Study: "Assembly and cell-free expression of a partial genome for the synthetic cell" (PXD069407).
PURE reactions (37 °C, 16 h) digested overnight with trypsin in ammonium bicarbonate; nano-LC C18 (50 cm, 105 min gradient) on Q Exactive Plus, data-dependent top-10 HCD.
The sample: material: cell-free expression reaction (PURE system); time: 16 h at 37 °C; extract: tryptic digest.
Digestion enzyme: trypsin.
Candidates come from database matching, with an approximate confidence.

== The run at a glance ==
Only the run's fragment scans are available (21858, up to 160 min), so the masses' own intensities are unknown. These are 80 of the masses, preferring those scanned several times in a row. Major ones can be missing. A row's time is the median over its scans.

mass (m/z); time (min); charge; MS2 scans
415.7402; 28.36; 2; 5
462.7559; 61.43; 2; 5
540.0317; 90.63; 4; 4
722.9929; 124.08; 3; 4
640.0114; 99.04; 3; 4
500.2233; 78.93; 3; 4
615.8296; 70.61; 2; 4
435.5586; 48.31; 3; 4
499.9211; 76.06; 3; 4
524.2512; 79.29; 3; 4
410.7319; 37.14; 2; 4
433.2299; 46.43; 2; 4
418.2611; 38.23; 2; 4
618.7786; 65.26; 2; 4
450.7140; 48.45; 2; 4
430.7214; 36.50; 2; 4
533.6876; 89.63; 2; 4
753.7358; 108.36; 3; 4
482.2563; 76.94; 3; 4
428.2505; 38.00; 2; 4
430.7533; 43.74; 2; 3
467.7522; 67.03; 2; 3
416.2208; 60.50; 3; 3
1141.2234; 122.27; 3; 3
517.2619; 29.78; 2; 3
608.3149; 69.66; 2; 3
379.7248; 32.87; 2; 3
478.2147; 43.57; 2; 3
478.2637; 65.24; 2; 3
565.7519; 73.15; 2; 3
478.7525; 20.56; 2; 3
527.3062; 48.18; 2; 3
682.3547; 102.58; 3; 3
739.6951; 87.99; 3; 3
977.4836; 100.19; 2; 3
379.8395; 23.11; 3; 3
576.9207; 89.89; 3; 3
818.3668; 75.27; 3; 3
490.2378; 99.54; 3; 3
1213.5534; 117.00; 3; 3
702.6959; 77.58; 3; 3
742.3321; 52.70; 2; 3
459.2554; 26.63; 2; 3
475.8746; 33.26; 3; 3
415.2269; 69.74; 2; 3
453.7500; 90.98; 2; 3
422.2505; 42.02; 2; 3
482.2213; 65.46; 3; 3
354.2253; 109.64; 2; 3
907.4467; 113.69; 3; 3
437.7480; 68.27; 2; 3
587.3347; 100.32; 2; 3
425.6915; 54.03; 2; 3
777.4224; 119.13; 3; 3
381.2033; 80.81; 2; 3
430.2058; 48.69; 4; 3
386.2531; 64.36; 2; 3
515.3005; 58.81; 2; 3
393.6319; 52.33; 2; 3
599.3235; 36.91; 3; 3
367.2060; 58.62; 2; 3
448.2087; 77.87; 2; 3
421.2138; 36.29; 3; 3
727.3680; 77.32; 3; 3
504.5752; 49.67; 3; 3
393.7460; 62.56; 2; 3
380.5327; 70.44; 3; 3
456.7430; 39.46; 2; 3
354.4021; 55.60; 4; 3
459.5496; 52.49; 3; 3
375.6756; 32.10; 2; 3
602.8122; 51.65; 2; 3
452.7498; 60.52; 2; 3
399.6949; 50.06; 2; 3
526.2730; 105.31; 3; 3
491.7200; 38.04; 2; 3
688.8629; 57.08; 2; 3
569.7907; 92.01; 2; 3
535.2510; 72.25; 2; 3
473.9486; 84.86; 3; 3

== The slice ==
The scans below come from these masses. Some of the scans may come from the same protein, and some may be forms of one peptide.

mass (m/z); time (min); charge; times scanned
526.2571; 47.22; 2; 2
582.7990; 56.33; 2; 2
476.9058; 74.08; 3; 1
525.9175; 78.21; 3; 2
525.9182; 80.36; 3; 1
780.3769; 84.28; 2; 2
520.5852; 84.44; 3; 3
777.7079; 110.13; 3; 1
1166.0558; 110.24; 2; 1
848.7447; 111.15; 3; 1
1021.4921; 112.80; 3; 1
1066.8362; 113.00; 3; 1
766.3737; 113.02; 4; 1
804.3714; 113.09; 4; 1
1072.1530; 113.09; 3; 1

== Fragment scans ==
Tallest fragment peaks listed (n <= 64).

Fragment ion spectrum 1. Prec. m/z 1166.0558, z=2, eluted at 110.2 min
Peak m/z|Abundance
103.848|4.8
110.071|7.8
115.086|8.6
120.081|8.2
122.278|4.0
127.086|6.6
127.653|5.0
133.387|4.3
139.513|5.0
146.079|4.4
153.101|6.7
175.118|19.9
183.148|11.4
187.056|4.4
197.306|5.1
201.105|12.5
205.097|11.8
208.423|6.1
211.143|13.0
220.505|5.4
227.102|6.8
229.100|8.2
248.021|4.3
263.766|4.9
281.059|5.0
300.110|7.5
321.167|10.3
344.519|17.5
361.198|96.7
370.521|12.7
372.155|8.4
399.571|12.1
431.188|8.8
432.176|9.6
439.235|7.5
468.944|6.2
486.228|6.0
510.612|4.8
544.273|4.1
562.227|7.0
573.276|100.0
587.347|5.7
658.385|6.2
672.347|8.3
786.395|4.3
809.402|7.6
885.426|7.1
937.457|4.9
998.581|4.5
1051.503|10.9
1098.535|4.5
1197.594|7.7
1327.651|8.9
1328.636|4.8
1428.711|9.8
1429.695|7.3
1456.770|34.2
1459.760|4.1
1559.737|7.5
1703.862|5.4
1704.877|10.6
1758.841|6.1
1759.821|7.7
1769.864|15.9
Peptide call: FGEPMPLMTYLNQHVPDWR (confident)
Protein: Glycerol-3-phosphate acyltransferase (plsB, P0A7A7, Escherichia coli)
Assignments: 110.071 [imm. H]; 120.081 [imm. F]; 175.118 [y(1)]; 183.148 [int. PL-CO]; 201.105 [int. PM-CO]; 205.097 [b(2)]; 211.143 [int. PL]; 227.102 [int. EP]; 229.100 [int. PM]; 361.198 [y(2)]; 431.188 [b(4)]; 439.235 [int. PMPL]; 562.227 [b(5)]; 573.276 [y(4)]; 672.347 [y(5)]; 809.402 [y(6)]; 885.426 [y(14)²⁺]; 937.457 [y(7)]; 1051.503 [y(8)]; 1327.651 [y(10)]; 1428.711 [y(11)]; 1559.737 [y(12)]; 1758.841 [b(15)]; 1769.864 [y(14)]

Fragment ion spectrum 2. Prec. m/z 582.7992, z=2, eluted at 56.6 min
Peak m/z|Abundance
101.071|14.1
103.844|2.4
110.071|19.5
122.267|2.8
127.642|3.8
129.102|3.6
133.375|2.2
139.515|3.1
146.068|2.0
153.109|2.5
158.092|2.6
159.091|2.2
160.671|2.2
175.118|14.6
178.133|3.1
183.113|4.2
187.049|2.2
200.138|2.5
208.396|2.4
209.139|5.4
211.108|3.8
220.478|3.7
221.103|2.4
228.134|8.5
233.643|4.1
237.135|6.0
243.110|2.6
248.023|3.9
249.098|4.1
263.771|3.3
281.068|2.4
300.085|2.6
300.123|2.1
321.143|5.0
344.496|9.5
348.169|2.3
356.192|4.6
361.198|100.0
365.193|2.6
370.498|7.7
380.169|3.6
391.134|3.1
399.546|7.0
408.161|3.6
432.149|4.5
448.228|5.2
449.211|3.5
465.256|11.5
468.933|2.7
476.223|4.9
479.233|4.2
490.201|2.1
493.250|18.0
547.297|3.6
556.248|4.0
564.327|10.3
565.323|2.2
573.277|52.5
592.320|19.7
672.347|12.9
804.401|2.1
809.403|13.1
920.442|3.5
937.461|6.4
Relative to scan 1, the neutral mass is about 1166.51 Da lighter. Recurring here: scan 1's y(1), y(2), y(4), y(5), y(6) and y(7). Shifted by that mass: that scan's b(15) to 592.320 (b(5) here).
Peptide call: LNQHVPDWR (confident)
Protein: Glycerol-3-phosphate acyltransferase (plsB, P0A7A7, Escherichia coli)
Assignments: 101.071 [imm. Q]; 110.071 [imm. H]; 158.092 [y(1)-NH3]; 159.091 [imm. W]; 175.118 [y(1)]; 200.138 [a(2)]; 209.139 [int. HV-CO]; 211.108 [b(2)-NH3]; 228.134 [b(2)]; 237.135 [int. HV]; 243.110 [int. NQ]; 356.192 [b(3)]; 361.198 [y(2)]; 365.193 [int. QHV]; 380.169 [int. NQH]; 449.211 [int. HVPD]; 465.256 [a(4)]; 476.223 [y(3)]; 479.233 [int. NQHV]; 493.250 [b(4)]; 556.248 [y(4)-NH3]; 564.327 [a(5)]; 573.277 [y(4)]; 592.320 [b(5)]; 672.347 [y(5)]; 804.401 [b(7)]; 809.403 [y(6)]; 920.442 [y(7)-NH3]; 937.461 [y(7)]

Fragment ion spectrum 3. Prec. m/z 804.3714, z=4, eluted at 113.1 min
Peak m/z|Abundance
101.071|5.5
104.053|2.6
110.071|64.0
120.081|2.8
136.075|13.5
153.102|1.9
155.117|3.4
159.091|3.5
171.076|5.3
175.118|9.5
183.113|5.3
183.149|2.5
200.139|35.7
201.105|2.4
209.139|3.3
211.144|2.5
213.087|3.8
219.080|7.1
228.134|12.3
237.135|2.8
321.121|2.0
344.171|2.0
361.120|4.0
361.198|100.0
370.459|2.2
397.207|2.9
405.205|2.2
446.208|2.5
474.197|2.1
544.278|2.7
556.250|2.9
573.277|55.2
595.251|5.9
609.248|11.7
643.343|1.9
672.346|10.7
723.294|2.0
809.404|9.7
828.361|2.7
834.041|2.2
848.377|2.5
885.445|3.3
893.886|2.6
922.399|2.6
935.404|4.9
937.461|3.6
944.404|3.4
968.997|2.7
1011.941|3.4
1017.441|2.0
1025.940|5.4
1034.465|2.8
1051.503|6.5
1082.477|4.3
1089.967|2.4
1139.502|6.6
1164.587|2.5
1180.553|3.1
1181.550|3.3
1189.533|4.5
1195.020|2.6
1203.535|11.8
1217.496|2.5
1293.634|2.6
Peptide call: NLGQGYVNFGEPMPLMTYLNQHVPDWR with a potassium ion in place of a proton (+37.956 Da); the site is not settled (tentative)
Protein: Glycerol-3-phosphate acyltransferase (plsB, P0A7A7, Escherichia coli), if the peptide is right
Assignments: 101.071 [imm. Q]; 104.053 [imm. M]; 110.071 [imm. H]; 120.081 [imm. F]; 136.075 [imm. Y]; 159.091 [imm. W]; 175.118 [y(1)]; 183.149 [int. PL-CO]; 200.139 [a(2)]; 209.139 [int. HV-CO]; 211.144 [int. PL]; 213.087 [int. PD]; 228.134 [b(2)]; 237.135 [int. HV]; 344.171 [y(2)-NH3]; 361.198 [y(2)]; 405.205 [y(6)²⁺]; 556.250 [y(4)-NH3]; 573.277 [y(4)]; 672.346 [y(5)]; 809.404 [y(6)]; 885.445 [y(14)²⁺]; 937.461 [y(7)]; 1051.503 [y(8)]; 1164.587 [y(9)]; 1217.496 [b(11)]

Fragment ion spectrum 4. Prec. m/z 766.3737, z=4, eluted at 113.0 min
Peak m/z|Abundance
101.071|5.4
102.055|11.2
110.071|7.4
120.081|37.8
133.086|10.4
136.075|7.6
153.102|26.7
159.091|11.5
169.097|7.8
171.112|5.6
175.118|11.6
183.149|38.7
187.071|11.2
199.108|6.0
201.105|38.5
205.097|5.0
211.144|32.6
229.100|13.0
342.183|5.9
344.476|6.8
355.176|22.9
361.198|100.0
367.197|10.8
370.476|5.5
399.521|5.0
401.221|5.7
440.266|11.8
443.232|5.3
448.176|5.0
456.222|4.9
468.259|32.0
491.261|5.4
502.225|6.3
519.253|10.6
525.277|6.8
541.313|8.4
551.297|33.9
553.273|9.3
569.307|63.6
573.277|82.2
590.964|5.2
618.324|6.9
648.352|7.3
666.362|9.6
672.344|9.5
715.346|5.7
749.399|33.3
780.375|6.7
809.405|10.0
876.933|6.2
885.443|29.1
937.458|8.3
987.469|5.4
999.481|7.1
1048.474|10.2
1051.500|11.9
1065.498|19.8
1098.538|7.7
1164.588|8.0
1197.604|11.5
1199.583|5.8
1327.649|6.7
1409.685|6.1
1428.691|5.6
Against scan 1, the neutral mass is about 731.37 Da heavier. Recurring here: scan 1's y(4), y(5), y(6), y(7), y(8), y(10), y(11) and y(14)²⁺.
Peptide call: LGQGYVNFGEPMPLMTYLNQHVPDWR (confident)
Protein: Glycerol-3-phosphate acyltransferase (plsB, P0A7A7, Escherichia coli)
Assignments: 101.071 [imm. Q]; 102.055 [imm. E]; 110.071 [imm. H]; 120.081 [imm. F]; 136.075 [imm. Y]; 153.102 [b(2)-H2O]; 159.091 [imm. W]; 171.112 [b(2)]; 175.118 [y(1)]; 183.149 [int. PL-CO]; 187.071 [int. GE]; 201.105 [int. PM-CO]; 205.097 [int. FG]; 211.144 [int. PL]; 229.100 [int. PM]; 342.183 [int. MPL]; 361.198 [y(2)]; 443.232 [int. PLMT]; 491.261 [a(5)]; 502.225 [b(5)-NH3]; 519.253 [b(5)]; 573.277 [y(4)]; 618.324 [b(6)]; 672.344 [y(5)]; 715.346 [b(7)-NH3]; 780.375 [y(12)²⁺]; 809.405 [y(6)]; 876.933 [y(14)-NH3²⁺]; 885.443 [y(14)²⁺]; 937.458 [y(7)]; 999.481 [y(16)²⁺]; 1048.474 [b(10)-NH3]; 1051.500 [y(8)]; 1065.498 [b(10)]; 1164.588 [y(9)]; 1327.649 [y(10)]; 1428.691 [y(11)]

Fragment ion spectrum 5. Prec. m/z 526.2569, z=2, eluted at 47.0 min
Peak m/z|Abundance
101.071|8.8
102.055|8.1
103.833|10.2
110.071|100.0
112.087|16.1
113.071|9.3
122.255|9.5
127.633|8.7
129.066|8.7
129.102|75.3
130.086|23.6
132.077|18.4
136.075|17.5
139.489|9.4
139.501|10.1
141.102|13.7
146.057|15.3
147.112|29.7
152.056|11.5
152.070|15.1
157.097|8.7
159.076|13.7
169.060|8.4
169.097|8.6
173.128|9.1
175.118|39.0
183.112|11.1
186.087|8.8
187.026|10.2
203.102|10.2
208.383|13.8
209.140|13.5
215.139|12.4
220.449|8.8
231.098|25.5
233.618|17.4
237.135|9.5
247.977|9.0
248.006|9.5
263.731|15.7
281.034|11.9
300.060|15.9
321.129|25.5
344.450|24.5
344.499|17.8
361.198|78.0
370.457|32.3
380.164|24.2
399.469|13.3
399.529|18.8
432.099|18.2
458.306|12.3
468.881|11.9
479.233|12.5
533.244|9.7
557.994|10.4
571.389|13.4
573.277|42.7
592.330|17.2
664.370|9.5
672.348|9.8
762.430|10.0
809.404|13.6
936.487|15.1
Compared with scan 2, this peptide measures about 113.08 Da lighter. The peaks in common include that scan's y(1), y(2), y(4), y(5) and y(6). Shifted by that mass: scan 2's b(4) to 380.164 (b(3) here), b(5) to 479.233 (b(4) here).
Peptide call: NQHVPDWR (confident)
Protein: Glycerol-3-phosphate acyltransferase (plsB, P0A7A7, Escherichia coli)
Assignments: 101.071 [imm. Q]; 110.071 [imm. H]; 112.087 [imm. R-NH3]; 175.118 [y(1)]; 361.198 [y(2)]; 380.164 [b(3)]; 479.233 [b(4)]; 573.277 [y(4)]; 672.348 [y(5)]; 809.404 [y(6)]

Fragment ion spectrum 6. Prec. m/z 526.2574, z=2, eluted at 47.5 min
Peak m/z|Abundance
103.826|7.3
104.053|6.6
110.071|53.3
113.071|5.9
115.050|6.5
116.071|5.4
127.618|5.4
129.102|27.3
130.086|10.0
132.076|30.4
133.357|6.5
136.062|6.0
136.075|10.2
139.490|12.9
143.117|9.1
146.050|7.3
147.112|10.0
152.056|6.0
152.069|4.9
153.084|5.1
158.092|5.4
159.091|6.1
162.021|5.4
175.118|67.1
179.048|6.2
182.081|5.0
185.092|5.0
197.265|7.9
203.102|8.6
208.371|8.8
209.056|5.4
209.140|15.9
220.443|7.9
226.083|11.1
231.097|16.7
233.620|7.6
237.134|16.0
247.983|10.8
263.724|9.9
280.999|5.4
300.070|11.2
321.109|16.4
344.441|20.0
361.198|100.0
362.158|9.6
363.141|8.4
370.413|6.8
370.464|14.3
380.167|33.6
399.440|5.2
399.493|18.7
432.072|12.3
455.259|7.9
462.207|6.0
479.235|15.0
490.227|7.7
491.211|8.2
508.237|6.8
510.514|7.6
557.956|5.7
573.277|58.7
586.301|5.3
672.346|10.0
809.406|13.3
Same precursor as scan 5. Recurring here: that scan's b(3), b(4), y(1), y(2), y(4), y(5) and y(6).
Peptide call: NQHVPDWR (confident)
Protein: Glycerol-3-phosphate acyltransferase (plsB, P0A7A7, Escherichia coli)
Assignments: 110.071 [imm. H]; 158.092 [y(1)-NH3]; 159.091 [imm. W]; 175.118 [y(1)]; 209.140 [int. HV-CO]; 226.083 [b(2)-NH3]; 237.134 [int. HV]; 361.198 [y(2)]; 362.158 [b(3)-H2O]; 363.141 [b(3)-NH3]; 380.167 [b(3)]; 462.207 [b(4)-NH3]; 479.235 [b(4)]; 573.277 [y(4)]; 672.346 [y(5)]; 809.406 [y(6)]

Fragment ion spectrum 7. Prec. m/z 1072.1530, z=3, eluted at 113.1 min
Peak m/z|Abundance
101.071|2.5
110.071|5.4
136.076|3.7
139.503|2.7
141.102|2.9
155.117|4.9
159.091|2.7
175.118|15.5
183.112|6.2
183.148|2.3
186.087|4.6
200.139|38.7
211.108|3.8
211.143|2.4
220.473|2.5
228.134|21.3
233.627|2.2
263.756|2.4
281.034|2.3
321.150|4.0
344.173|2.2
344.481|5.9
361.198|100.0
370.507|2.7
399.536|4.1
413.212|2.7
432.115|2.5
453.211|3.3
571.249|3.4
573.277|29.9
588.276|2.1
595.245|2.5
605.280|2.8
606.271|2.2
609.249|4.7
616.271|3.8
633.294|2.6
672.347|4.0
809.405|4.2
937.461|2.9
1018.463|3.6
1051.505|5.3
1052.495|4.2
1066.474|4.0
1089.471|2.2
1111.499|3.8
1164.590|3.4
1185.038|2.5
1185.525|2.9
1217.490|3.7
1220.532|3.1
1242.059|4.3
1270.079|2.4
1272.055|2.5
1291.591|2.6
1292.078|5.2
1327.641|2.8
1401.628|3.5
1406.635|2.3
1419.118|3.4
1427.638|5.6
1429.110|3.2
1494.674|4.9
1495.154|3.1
Against scan 4, this peptide measures about 151.97 Da heavier. Recurring here: scan 4's y(2), y(4), y(5), y(6), y(7), y(8), y(9) and y(10). Moved by the same mass: scan 4's b(10) to 1217.490 (b(11) here).
Peptide call: NLGQGYVNFGEPMPLMTYLNQHVPDWR, carrying a calcium ion in place of two protons (+37.947 Da) at an undetermined site (fairly confident)
Protein: Glycerol-3-phosphate acyltransferase (plsB, P0A7A7, Escherichia coli)
Assignments: 101.071 [imm. Q]; 110.071 [imm. H]; 136.076 [imm. Y]; 159.091 [imm. W]; 175.118 [y(1)]; 183.148 [int. PL-CO]; 186.087 [int. GQ]; 200.139 [a(2)]; 211.108 [b(2)-NH3]; 211.143 [int. PL]; 228.134 [b(2)]; 344.173 [y(2)-NH3]; 361.198 [y(2)]; 413.212 [b(4)]; 453.211 [b(5)-NH3]; 573.277 [y(4)]; 616.271 [b(6)-NH3]; 633.294 [b(6)]; 672.347 [y(5)]; 809.405 [y(6)]; 937.461 [y(7)]; 1051.505 [y(8)]; 1066.474 [precursor-NH3³⁺]; 1111.499 [y(18)²⁺]; 1164.590 [y(9)]; 1185.038 [y(19)²⁺]; 1217.490 [b(11)]; 1242.059 [y(20)²⁺]; 1272.055 [b(22)²⁺]; 1291.591 [y(21)²⁺]; 1327.641 [y(10)]; 1401.628 [y(23)²⁺]; 1419.118 [b(25)-NH3²⁺]; 1427.638 [b(25)²⁺]

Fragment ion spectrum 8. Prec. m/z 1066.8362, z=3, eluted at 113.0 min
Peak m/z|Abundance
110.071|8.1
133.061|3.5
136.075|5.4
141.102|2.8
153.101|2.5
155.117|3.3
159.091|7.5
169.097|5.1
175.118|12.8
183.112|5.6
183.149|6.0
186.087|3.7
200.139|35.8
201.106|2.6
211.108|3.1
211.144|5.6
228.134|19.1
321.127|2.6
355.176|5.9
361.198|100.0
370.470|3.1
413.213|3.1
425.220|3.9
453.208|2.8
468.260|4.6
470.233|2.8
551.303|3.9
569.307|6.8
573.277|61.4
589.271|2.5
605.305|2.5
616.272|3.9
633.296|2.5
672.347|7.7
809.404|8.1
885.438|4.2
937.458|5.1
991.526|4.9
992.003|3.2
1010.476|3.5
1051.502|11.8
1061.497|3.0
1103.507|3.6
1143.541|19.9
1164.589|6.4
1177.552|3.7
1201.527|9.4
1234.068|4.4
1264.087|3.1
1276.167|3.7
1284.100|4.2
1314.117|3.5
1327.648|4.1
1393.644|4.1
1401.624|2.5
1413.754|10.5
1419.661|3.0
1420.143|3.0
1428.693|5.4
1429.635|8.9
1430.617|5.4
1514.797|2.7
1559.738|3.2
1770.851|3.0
Relative to scan 7, the neutral mass is about 15.95 Da lighter. Shared peaks include scan 7's y(2), y(4), y(5), y(6), y(7), y(8), y(9) and y(10). Shifted by that mass, divided by the ion's charge: that scan's b(11) to 1201.527, b(22)²⁺ to 1264.087, b(25)²⁺ to 1419.661, y(18)²⁺ to 1103.507, y(20)²⁺ to 1234.068.
Peptide call: NLGQGYVNFGEPMPLMTYLNQHVPDWR with a sodium ion in place of a proton (+21.982 Da); the site is not settled (fairly confident)
Protein: Glycerol-3-phosphate acyltransferase (plsB, P0A7A7, Escherichia coli)
Assignments: 110.071 [imm. H]; 136.075 [imm. Y]; 159.091 [imm. W]; 175.118 [y(1)]; 183.149 [int. PL-CO]; 186.087 [int. GQ]; 200.139 [a(2)]; 211.108 [b(2)-NH3]; 211.144 [int. PL]; 228.134 [b(2)]; 361.198 [y(2)]; 413.213 [b(4)]; 453.208 [b(5)-NH3]; 470.233 [b(5)]; 573.277 [y(4)]; 605.305 [a(6)]; 616.272 [b(6)-NH3]; 633.296 [b(6)]; 672.347 [y(5)]; 809.404 [y(6)]; 885.438 [y(14)²⁺]; 937.458 [y(7)]; 1051.502 [y(8)]; 1103.507 [y(18)²⁺]; 1164.589 [y(9)]; 1201.527 [b(11)]; 1234.068 [y(20)²⁺]; 1264.087 [b(22)²⁺]; 1327.648 [y(10)]; 1393.644 [y(23)²⁺]; 1401.624 [a(13)]; 1419.661 [b(25)²⁺]; 1428.693 [y(11)]; 1429.635 [b(13)]; 1559.738 [y(12)]

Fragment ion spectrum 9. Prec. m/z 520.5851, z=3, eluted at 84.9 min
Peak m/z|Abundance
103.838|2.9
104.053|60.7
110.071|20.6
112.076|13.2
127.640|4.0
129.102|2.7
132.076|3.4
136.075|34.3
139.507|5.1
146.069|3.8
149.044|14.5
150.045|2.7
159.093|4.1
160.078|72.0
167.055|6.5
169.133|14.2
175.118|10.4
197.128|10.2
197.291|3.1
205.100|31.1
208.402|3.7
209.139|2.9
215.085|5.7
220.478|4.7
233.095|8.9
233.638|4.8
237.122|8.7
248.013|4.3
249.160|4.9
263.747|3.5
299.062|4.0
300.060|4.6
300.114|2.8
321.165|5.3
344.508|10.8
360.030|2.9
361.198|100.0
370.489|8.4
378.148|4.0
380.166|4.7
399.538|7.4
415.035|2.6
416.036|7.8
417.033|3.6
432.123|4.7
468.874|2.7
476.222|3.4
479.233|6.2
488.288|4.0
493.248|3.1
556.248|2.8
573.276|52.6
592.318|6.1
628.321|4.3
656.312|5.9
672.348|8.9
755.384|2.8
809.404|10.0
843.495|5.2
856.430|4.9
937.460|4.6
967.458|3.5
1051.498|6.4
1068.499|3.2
Compared with scan 2, the neutral mass is about 395.15 Da heavier. Recurring here: scan 2's y(1), y(2), y(3), y(4), y(5), y(6) and y(7).
Peptide call: MTYLNQHVPDWR (confident)
Protein: Glycerol-3-phosphate acyltransferase (plsB, P0A7A7, Escherichia coli)
Assignments: 104.053 [imm. M]; 110.071 [imm. H]; 136.075 [imm. Y]; 159.093 [imm. W]; 169.133 [int. VP-CO]; 175.118 [y(1)]; 197.128 [int. VP]; 205.100 [a(2)]; 215.085 [b(2)-H2O]; 233.095 [b(2)]; 361.198 [y(2)]; 378.148 [b(3)-H2O]; 380.166 [int. NQH]; 476.222 [y(3)]; 479.233 [int. NQHV]; 493.248 [int. LNQH]; 556.248 [y(4)-NH3]; 573.276 [y(4)]; 672.348 [y(5)]; 809.404 [y(6)]; 937.460 [y(7)]; 1051.498 [y(8)]

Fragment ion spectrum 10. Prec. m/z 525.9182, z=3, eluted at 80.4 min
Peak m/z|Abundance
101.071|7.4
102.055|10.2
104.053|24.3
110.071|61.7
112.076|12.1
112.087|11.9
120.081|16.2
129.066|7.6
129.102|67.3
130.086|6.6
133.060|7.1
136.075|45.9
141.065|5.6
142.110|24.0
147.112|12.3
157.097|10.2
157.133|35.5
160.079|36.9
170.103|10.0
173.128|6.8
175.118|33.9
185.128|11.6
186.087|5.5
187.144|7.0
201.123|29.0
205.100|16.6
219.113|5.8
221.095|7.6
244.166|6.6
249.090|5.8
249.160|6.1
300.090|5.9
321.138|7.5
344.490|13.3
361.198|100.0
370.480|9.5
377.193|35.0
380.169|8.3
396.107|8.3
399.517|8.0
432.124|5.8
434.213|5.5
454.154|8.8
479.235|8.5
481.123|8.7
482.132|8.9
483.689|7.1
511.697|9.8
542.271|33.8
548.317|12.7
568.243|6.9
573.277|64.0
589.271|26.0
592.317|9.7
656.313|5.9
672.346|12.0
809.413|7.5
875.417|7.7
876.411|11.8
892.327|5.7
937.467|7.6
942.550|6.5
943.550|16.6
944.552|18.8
Relative to scan 9, the neutral mass is about 16.00 Da heavier. The peaks in common include scan 9's y(1), y(2), y(4), y(5) and y(7). Moved by the same mass: scan 9's b(2) to 249.090.
Peptide call: M[Oxidation]TYLNQHVPDWR (confident)
Protein: Glycerol-3-phosphate acyltransferase (plsB, P0A7A7, Escherichia coli)
Assignments: 101.071 [imm. Q]; 104.053 [imm. M]; 110.071 [imm. H]; 112.087 [imm. R-NH3]; 136.075 [imm. Y]; 175.118 [y(1)]; 221.095 [a(2)]; 249.090 [b(2)]; 361.198 [y(2)]; 380.169 [int. NQH]; 479.235 [int. NQHV]; 573.277 [y(4)]; 672.346 [y(5)]; 937.467 [y(7)]

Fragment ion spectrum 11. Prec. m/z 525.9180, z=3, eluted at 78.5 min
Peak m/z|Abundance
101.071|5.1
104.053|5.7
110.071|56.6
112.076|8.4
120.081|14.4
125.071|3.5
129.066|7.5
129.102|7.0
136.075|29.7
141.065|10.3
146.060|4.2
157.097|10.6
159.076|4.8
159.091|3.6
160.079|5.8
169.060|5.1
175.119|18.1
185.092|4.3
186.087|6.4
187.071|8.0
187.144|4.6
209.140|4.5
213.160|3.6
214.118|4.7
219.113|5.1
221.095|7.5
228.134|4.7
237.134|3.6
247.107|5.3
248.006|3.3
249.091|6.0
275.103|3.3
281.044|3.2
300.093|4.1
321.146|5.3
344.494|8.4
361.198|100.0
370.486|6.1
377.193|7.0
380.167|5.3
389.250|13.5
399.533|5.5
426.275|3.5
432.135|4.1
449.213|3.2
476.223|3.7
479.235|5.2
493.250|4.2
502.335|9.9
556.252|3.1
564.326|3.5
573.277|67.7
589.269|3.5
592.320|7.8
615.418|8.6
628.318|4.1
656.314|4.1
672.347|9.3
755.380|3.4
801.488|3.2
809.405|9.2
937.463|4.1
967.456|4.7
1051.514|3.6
Same precursor as scan 10, but 2 min earlier. The peaks in common include scan 10's b(2), y(1), y(2), y(4), y(5) and y(7).
Peptide call: M[Oxidation]TYLNQHVPDWR (confident)
Protein: Glycerol-3-phosphate acyltransferase (plsB, P0A7A7, Escherichia coli)
Assignments: 101.071 [imm. Q]; 104.053 [imm. M]; 110.071 [imm. H]; 136.075 [imm. Y]; 159.091 [imm. W]; 175.119 [y(1)]; 185.092 [b(2)-CH4SO]; 209.140 [int. HV-CO]; 221.095 [a(2)]; 228.134 [int. LN]; 237.134 [int. HV]; 249.091 [b(2)]; 361.198 [y(2)]; 380.167 [int. NQH]; 449.213 [int. HVPD]; 476.223 [y(3)]; 479.235 [int. NQHV]; 493.250 [int. LNQH]; 556.252 [y(4)-NH3]; 573.277 [y(4)]; 672.347 [y(5)]; 809.405 [y(6)]; 937.463 [y(7)]; 1051.514 [y(8)]

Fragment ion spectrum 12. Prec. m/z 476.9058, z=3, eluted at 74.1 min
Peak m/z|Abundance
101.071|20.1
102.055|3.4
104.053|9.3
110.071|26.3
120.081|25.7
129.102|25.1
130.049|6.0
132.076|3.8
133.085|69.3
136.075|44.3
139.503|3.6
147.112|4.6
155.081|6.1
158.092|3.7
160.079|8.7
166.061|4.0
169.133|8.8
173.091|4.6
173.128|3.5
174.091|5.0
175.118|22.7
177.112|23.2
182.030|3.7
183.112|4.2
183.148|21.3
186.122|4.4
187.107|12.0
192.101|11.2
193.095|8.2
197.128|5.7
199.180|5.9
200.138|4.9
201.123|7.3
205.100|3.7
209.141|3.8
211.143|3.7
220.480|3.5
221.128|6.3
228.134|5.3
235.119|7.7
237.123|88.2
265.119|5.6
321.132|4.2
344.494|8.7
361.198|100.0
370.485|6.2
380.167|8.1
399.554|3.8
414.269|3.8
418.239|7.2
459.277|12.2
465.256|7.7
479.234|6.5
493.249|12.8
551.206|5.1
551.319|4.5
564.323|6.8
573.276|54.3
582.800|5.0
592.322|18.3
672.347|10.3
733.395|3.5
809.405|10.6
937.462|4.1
Against scan 9, the neutral mass is about 131.04 Da lighter. Shared peaks include that scan's y(1), y(2), y(4), y(5), y(6) and y(7).
Peptide call: TYLNQHVPDWR (confident)
Protein: Glycerol-3-phosphate acyltransferase (plsB, P0A7A7, Escherichia coli)
Assignments: 101.071 [imm. Q]; 110.071 [imm. H]; 136.075 [imm. Y]; 158.092 [y(1)-NH3]; 169.133 [int. VP-CO]; 175.118 [y(1)]; 197.128 [int. VP]; 200.138 [int. LN-CO]; 228.134 [int. LN]; 237.123 [a(2)]; 265.119 [b(2)]; 361.198 [y(2)]; 380.167 [int. NQH]; 479.234 [int. NQHV]; 493.249 [int. LNQH]; 573.276 [y(4)]; 582.800 [y(9)²⁺]; 672.347 [y(5)]; 809.405 [y(6)]; 937.462 [y(7)]

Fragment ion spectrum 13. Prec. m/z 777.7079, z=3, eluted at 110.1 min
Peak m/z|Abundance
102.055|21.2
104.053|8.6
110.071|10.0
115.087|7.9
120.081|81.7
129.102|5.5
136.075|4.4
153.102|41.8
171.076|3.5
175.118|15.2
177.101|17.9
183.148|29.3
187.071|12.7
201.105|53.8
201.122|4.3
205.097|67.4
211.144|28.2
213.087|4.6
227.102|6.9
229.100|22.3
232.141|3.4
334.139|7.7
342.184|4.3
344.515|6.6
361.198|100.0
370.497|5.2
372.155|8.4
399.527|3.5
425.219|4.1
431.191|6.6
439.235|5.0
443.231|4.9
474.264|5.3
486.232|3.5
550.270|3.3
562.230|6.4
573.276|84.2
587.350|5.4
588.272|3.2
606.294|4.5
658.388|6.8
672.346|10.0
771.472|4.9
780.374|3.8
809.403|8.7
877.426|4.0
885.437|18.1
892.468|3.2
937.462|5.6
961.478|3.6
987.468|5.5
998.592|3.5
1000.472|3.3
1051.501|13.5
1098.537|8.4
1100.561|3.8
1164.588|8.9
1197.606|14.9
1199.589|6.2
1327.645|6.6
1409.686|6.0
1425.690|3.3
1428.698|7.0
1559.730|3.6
Same neutral mass as scan 1, at another charge and at about the same time. The peaks in common include scan 1's y(5), y(6), y(7), y(8), y(10), y(11), y(12) and y(14)²⁺.
Peptide call: FGEPMPLMTYLNQHVPDWR (confident)
Protein: Glycerol-3-phosphate acyltransferase (plsB, P0A7A7, Escherichia coli)
Assignments: 102.055 [imm. E]; 104.053 [imm. M]; 110.071 [imm. H]; 120.081 [imm. F]; 136.075 [imm. Y]; 175.118 [y(1)]; 177.101 [a(2)]; 183.148 [int. PL-CO]; 187.071 [int. GE]; 201.105 [int. PM-CO]; 205.097 [b(2)]; 211.144 [int. PL]; 213.087 [int. PD]; 227.102 [int. EP]; 229.100 [int. PM]; 334.139 [b(3)]; 342.184 [int. MPL]; 361.198 [y(2)]; 431.191 [b(4)]; 439.235 [int. PMPL]; 443.231 [int. PLMT]; 562.230 [b(5)]; 573.276 [y(4)]; 606.294 [int. PLMTY]; 672.346 [y(5)]; 780.374 [y(12)²⁺]; 809.403 [y(6)]; 885.437 [y(14)²⁺]; 937.462 [y(7)]; 1051.501 [y(8)]; 1164.588 [y(9)]; 1327.645 [y(10)]; 1428.698 [y(11)]; 1559.730 [y(12)]

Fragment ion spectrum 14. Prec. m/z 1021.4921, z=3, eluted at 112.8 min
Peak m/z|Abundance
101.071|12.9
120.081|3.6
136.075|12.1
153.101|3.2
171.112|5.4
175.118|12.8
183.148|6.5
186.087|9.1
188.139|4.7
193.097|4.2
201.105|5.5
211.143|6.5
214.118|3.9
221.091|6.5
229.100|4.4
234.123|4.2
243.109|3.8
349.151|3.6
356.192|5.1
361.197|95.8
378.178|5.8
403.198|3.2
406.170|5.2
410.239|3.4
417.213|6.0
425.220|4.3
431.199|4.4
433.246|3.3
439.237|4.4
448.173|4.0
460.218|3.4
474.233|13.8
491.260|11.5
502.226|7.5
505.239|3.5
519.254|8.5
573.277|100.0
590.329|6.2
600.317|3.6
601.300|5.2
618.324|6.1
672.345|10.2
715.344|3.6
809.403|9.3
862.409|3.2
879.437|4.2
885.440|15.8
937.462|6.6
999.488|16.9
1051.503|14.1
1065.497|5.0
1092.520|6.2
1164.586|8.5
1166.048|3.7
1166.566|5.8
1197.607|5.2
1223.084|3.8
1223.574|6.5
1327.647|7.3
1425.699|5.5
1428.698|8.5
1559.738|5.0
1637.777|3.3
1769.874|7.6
The same neutral mass as scan 4, at another charge and at about the same time. The peaks in common include scan 4's y(6), y(7), y(8), y(9), y(10), y(11), y(14)²⁺ and y(16)²⁺.
Peptide call: LGQGYVNFGEPMPLMTYLNQHVPDWR (confident)
Protein: Glycerol-3-phosphate acyltransferase (plsB, P0A7A7, Escherichia coli)
Assignments: 101.071 [imm. Q]; 120.081 [imm. F]; 136.075 [imm. Y]; 153.101 [b(2)-H2O]; 171.112 [b(2)]; 175.118 [y(1)]; 183.148 [int. PL-CO]; 186.087 [int. GQ]; 193.097 [int. GY-CO]; 201.105 [int. PM-CO]; 211.143 [int. PL]; 214.118 [int. VN]; 221.091 [int. GY]; 229.100 [int. PM]; 243.109 [int. NQ]; 349.151 [int. QGY]; 356.192 [b(4)]; 361.197 [y(2)]; 406.170 [int. GQGY]; 439.237 [int. PMPL]; 491.260 [a(5)]; 502.226 [b(5)-NH3]; 519.254 [b(5)]; 573.277 [y(4)]; 590.329 [a(6)]; 600.317 [b(6)-H2O]; 601.300 [b(6)-NH3]; 618.324 [b(6)]; 672.345 [y(5)]; 715.344 [b(7)-NH3]; 809.403 [y(6)]; 862.409 [b(8)-NH3]; 879.437 [b(8)]; 885.440 [y(14)²⁺]; 937.462 [y(7)]; 999.488 [y(16)²⁺]; 1051.503 [y(8)]; 1065.497 [b(10)]; 1092.520 [y(18)²⁺]; 1164.586 [y(9)]; 1166.048 [y(19)²⁺]; 1223.084 [y(20)²⁺]; 1327.647 [y(10)]; 1428.698 [y(11)]; 1559.738 [y(12)]; 1769.874 [y(14)]

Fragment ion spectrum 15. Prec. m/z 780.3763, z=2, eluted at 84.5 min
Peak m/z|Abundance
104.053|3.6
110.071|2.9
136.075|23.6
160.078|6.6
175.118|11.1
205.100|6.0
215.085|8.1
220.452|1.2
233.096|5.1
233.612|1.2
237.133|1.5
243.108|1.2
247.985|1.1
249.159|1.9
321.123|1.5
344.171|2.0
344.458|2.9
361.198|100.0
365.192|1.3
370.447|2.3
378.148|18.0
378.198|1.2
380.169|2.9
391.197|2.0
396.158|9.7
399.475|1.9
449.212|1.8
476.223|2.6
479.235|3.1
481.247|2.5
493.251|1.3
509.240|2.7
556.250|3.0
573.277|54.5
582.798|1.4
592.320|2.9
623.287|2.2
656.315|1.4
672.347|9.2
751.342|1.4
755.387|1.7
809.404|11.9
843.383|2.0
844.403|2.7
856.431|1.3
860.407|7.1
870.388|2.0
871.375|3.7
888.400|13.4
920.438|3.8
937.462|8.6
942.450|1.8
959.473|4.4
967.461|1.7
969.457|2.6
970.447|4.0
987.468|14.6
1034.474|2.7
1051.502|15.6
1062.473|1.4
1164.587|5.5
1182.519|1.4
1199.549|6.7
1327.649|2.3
Same neutral mass as scan 9, in a different charge state and at about the same time. Recurring here: that scan's y(1), y(2), y(3), y(4), y(5), y(6), y(7) and y(8).
Peptide call: MTYLNQHVPDWR (confident)
Protein: Glycerol-3-phosphate acyltransferase (plsB, P0A7A7, Escherichia coli)
Assignments: 104.053 [imm. M]; 110.071 [imm. H]; 136.075 [imm. Y]; 175.118 [y(1)]; 205.100 [a(2)]; 215.085 [b(2)-H2O]; 233.096 [b(2)]; 237.133 [int. HV]; 243.108 [int. NQ]; 344.171 [y(2)-NH3]; 361.198 [y(2)]; 365.192 [int. QHV]; 378.148 [b(3)-H2O]; 380.169 [int. NQH]; 391.197 [int. YLN]; 396.158 [b(3)]; 449.212 [int. HVPD]; 476.223 [y(3)]; 479.235 [int. NQHV]; 481.247 [a(4)]; 493.251 [int. LNQH]; 509.240 [b(4)]; 556.250 [y(4)-NH3]; 573.277 [y(4)]; 582.798 [y(9)²⁺]; 623.287 [b(5)]; 672.347 [y(5)]; 751.342 [b(6)]; 809.404 [y(6)]; 860.407 [a(7)]; 870.388 [b(7)-H2O]; 871.375 [b(7)-NH3]; 888.400 [b(7)]; 920.438 [y(7)-NH3]; 937.462 [y(7)]; 959.473 [a(8)]; 969.457 [b(8)-H2O]; 970.447 [b(8)-NH3]; 987.468 [b(8)]; 1034.474 [y(8)-NH3]; 1051.502 [y(8)]; 1164.587 [y(9)]; 1182.519 [b(10)-NH3]; 1199.549 [b(10)]; 1327.649 [y(10)]

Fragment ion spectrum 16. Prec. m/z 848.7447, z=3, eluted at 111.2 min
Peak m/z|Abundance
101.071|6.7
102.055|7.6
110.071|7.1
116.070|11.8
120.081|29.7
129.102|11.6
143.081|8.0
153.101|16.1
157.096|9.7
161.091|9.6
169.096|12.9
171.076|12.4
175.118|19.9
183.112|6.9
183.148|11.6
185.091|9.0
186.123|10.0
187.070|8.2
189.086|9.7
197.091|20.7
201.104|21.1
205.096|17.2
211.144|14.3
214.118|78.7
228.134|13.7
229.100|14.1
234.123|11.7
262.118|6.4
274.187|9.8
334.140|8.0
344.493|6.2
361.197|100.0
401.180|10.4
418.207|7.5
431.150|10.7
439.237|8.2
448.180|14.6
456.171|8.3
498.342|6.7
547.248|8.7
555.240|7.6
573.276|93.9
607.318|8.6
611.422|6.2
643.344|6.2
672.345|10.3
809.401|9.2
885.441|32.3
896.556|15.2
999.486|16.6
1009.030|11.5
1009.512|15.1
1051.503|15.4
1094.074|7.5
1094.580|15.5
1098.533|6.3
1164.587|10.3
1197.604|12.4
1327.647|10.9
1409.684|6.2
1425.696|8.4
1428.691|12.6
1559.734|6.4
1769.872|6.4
Against scan 13, this peptide measures about 213.11 Da heavier. Shared peaks include scan 13's y(5), y(6), y(8), y(9), y(10), y(11), y(12) and y(14)²⁺. Moved by the same mass: that scan's b(2) to 418.207 (b(4) here), b(3) to 547.248 (b(5) here).
Peptide call: VNFGEPMPLMTYLNQHVPDWR (confident)
Protein: Glycerol-3-phosphate acyltransferase (plsB, P0A7A7, Escherichia coli)
Assignments: 101.071 [imm. Q]; 102.055 [imm. E]; 110.071 [imm. H]; 120.081 [imm. F]; 175.118 [y(1)]; 183.148 [int. PL-CO]; 186.123 [a(2)]; 187.070 [int. GE]; 197.091 [b(2)-NH3]; 201.104 [int. PM-CO]; 205.096 [int. FG]; 211.144 [int. PL]; 214.118 [b(2)]; 228.134 [int. LN]; 229.100 [int. PM]; 234.123 [int. NF-CO]; 262.118 [int. NF]; 334.140 [int. FGE]; 361.197 [y(2)]; 401.180 [b(4)-NH3]; 418.207 [b(4)]; 439.237 [int. PMPL]; 448.180 [int. NFGE]; 547.248 [b(5)]; 573.276 [y(4)]; 672.345 [y(5)]; 809.401 [y(6)]; 885.441 [y(14)²⁺]; 999.486 [y(16)²⁺]; 1051.503 [y(8)]; 1164.587 [y(9)]; 1327.647 [y(10)]; 1428.691 [y(11)]; 1559.734 [y(12)]; 1769.872 [y(14)]

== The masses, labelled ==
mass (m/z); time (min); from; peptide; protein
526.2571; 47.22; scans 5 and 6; NQHVPDWR; plsB
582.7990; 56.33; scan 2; LNQHVPDWR; plsB
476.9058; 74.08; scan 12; TYLNQHVPDWR; plsB
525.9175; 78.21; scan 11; M[Oxidation]TYLNQHVPDWR; plsB
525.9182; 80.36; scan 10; M[Oxidation]TYLNQHVPDWR; plsB
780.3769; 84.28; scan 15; MTYLNQHVPDWR; plsB
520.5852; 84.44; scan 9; MTYLNQHVPDWR; plsB
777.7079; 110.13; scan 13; FGEPMPLMTYLNQHVPDWR; plsB
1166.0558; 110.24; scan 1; FGEPMPLMTYLNQHVPDWR; plsB
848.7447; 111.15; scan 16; VNFGEPMPLMTYLNQHVPDWR; plsB
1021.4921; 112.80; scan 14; LGQGYVNFGEPMPLMTYLNQHVPDWR; plsB
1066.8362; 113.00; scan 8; NLGQGYVNFGEPMPLMTYLNQHVPDWR and a sodium ion in place of a proton (+21.982 Da), position not fixed by the fragments; plsB
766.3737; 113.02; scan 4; LGQGYVNFGEPMPLMTYLNQHVPDWR; plsB
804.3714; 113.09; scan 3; NLGQGYVNFGEPMPLMTYLNQHVPDWR + a potassium ion in place of a proton (+37.956 Da) (site open) (only a guess); plsB, if the peptide is right
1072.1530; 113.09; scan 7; NLGQGYVNFGEPMPLMTYLNQHVPDWR + a calcium ion in place of two protons (+37.947 Da) (site open); plsB

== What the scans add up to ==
- Scans 1, 2, 4, 5, 6, 7, 8, 9, 10, 11, 12, 13, 14, 15 and 16: 8 peptides of Glycerol-3-phosphate acyltransferase (plsB, P0A7A7, Escherichia coli). These scans cover residues 461-487 of its 807 residues. Scan 3 may belong here too.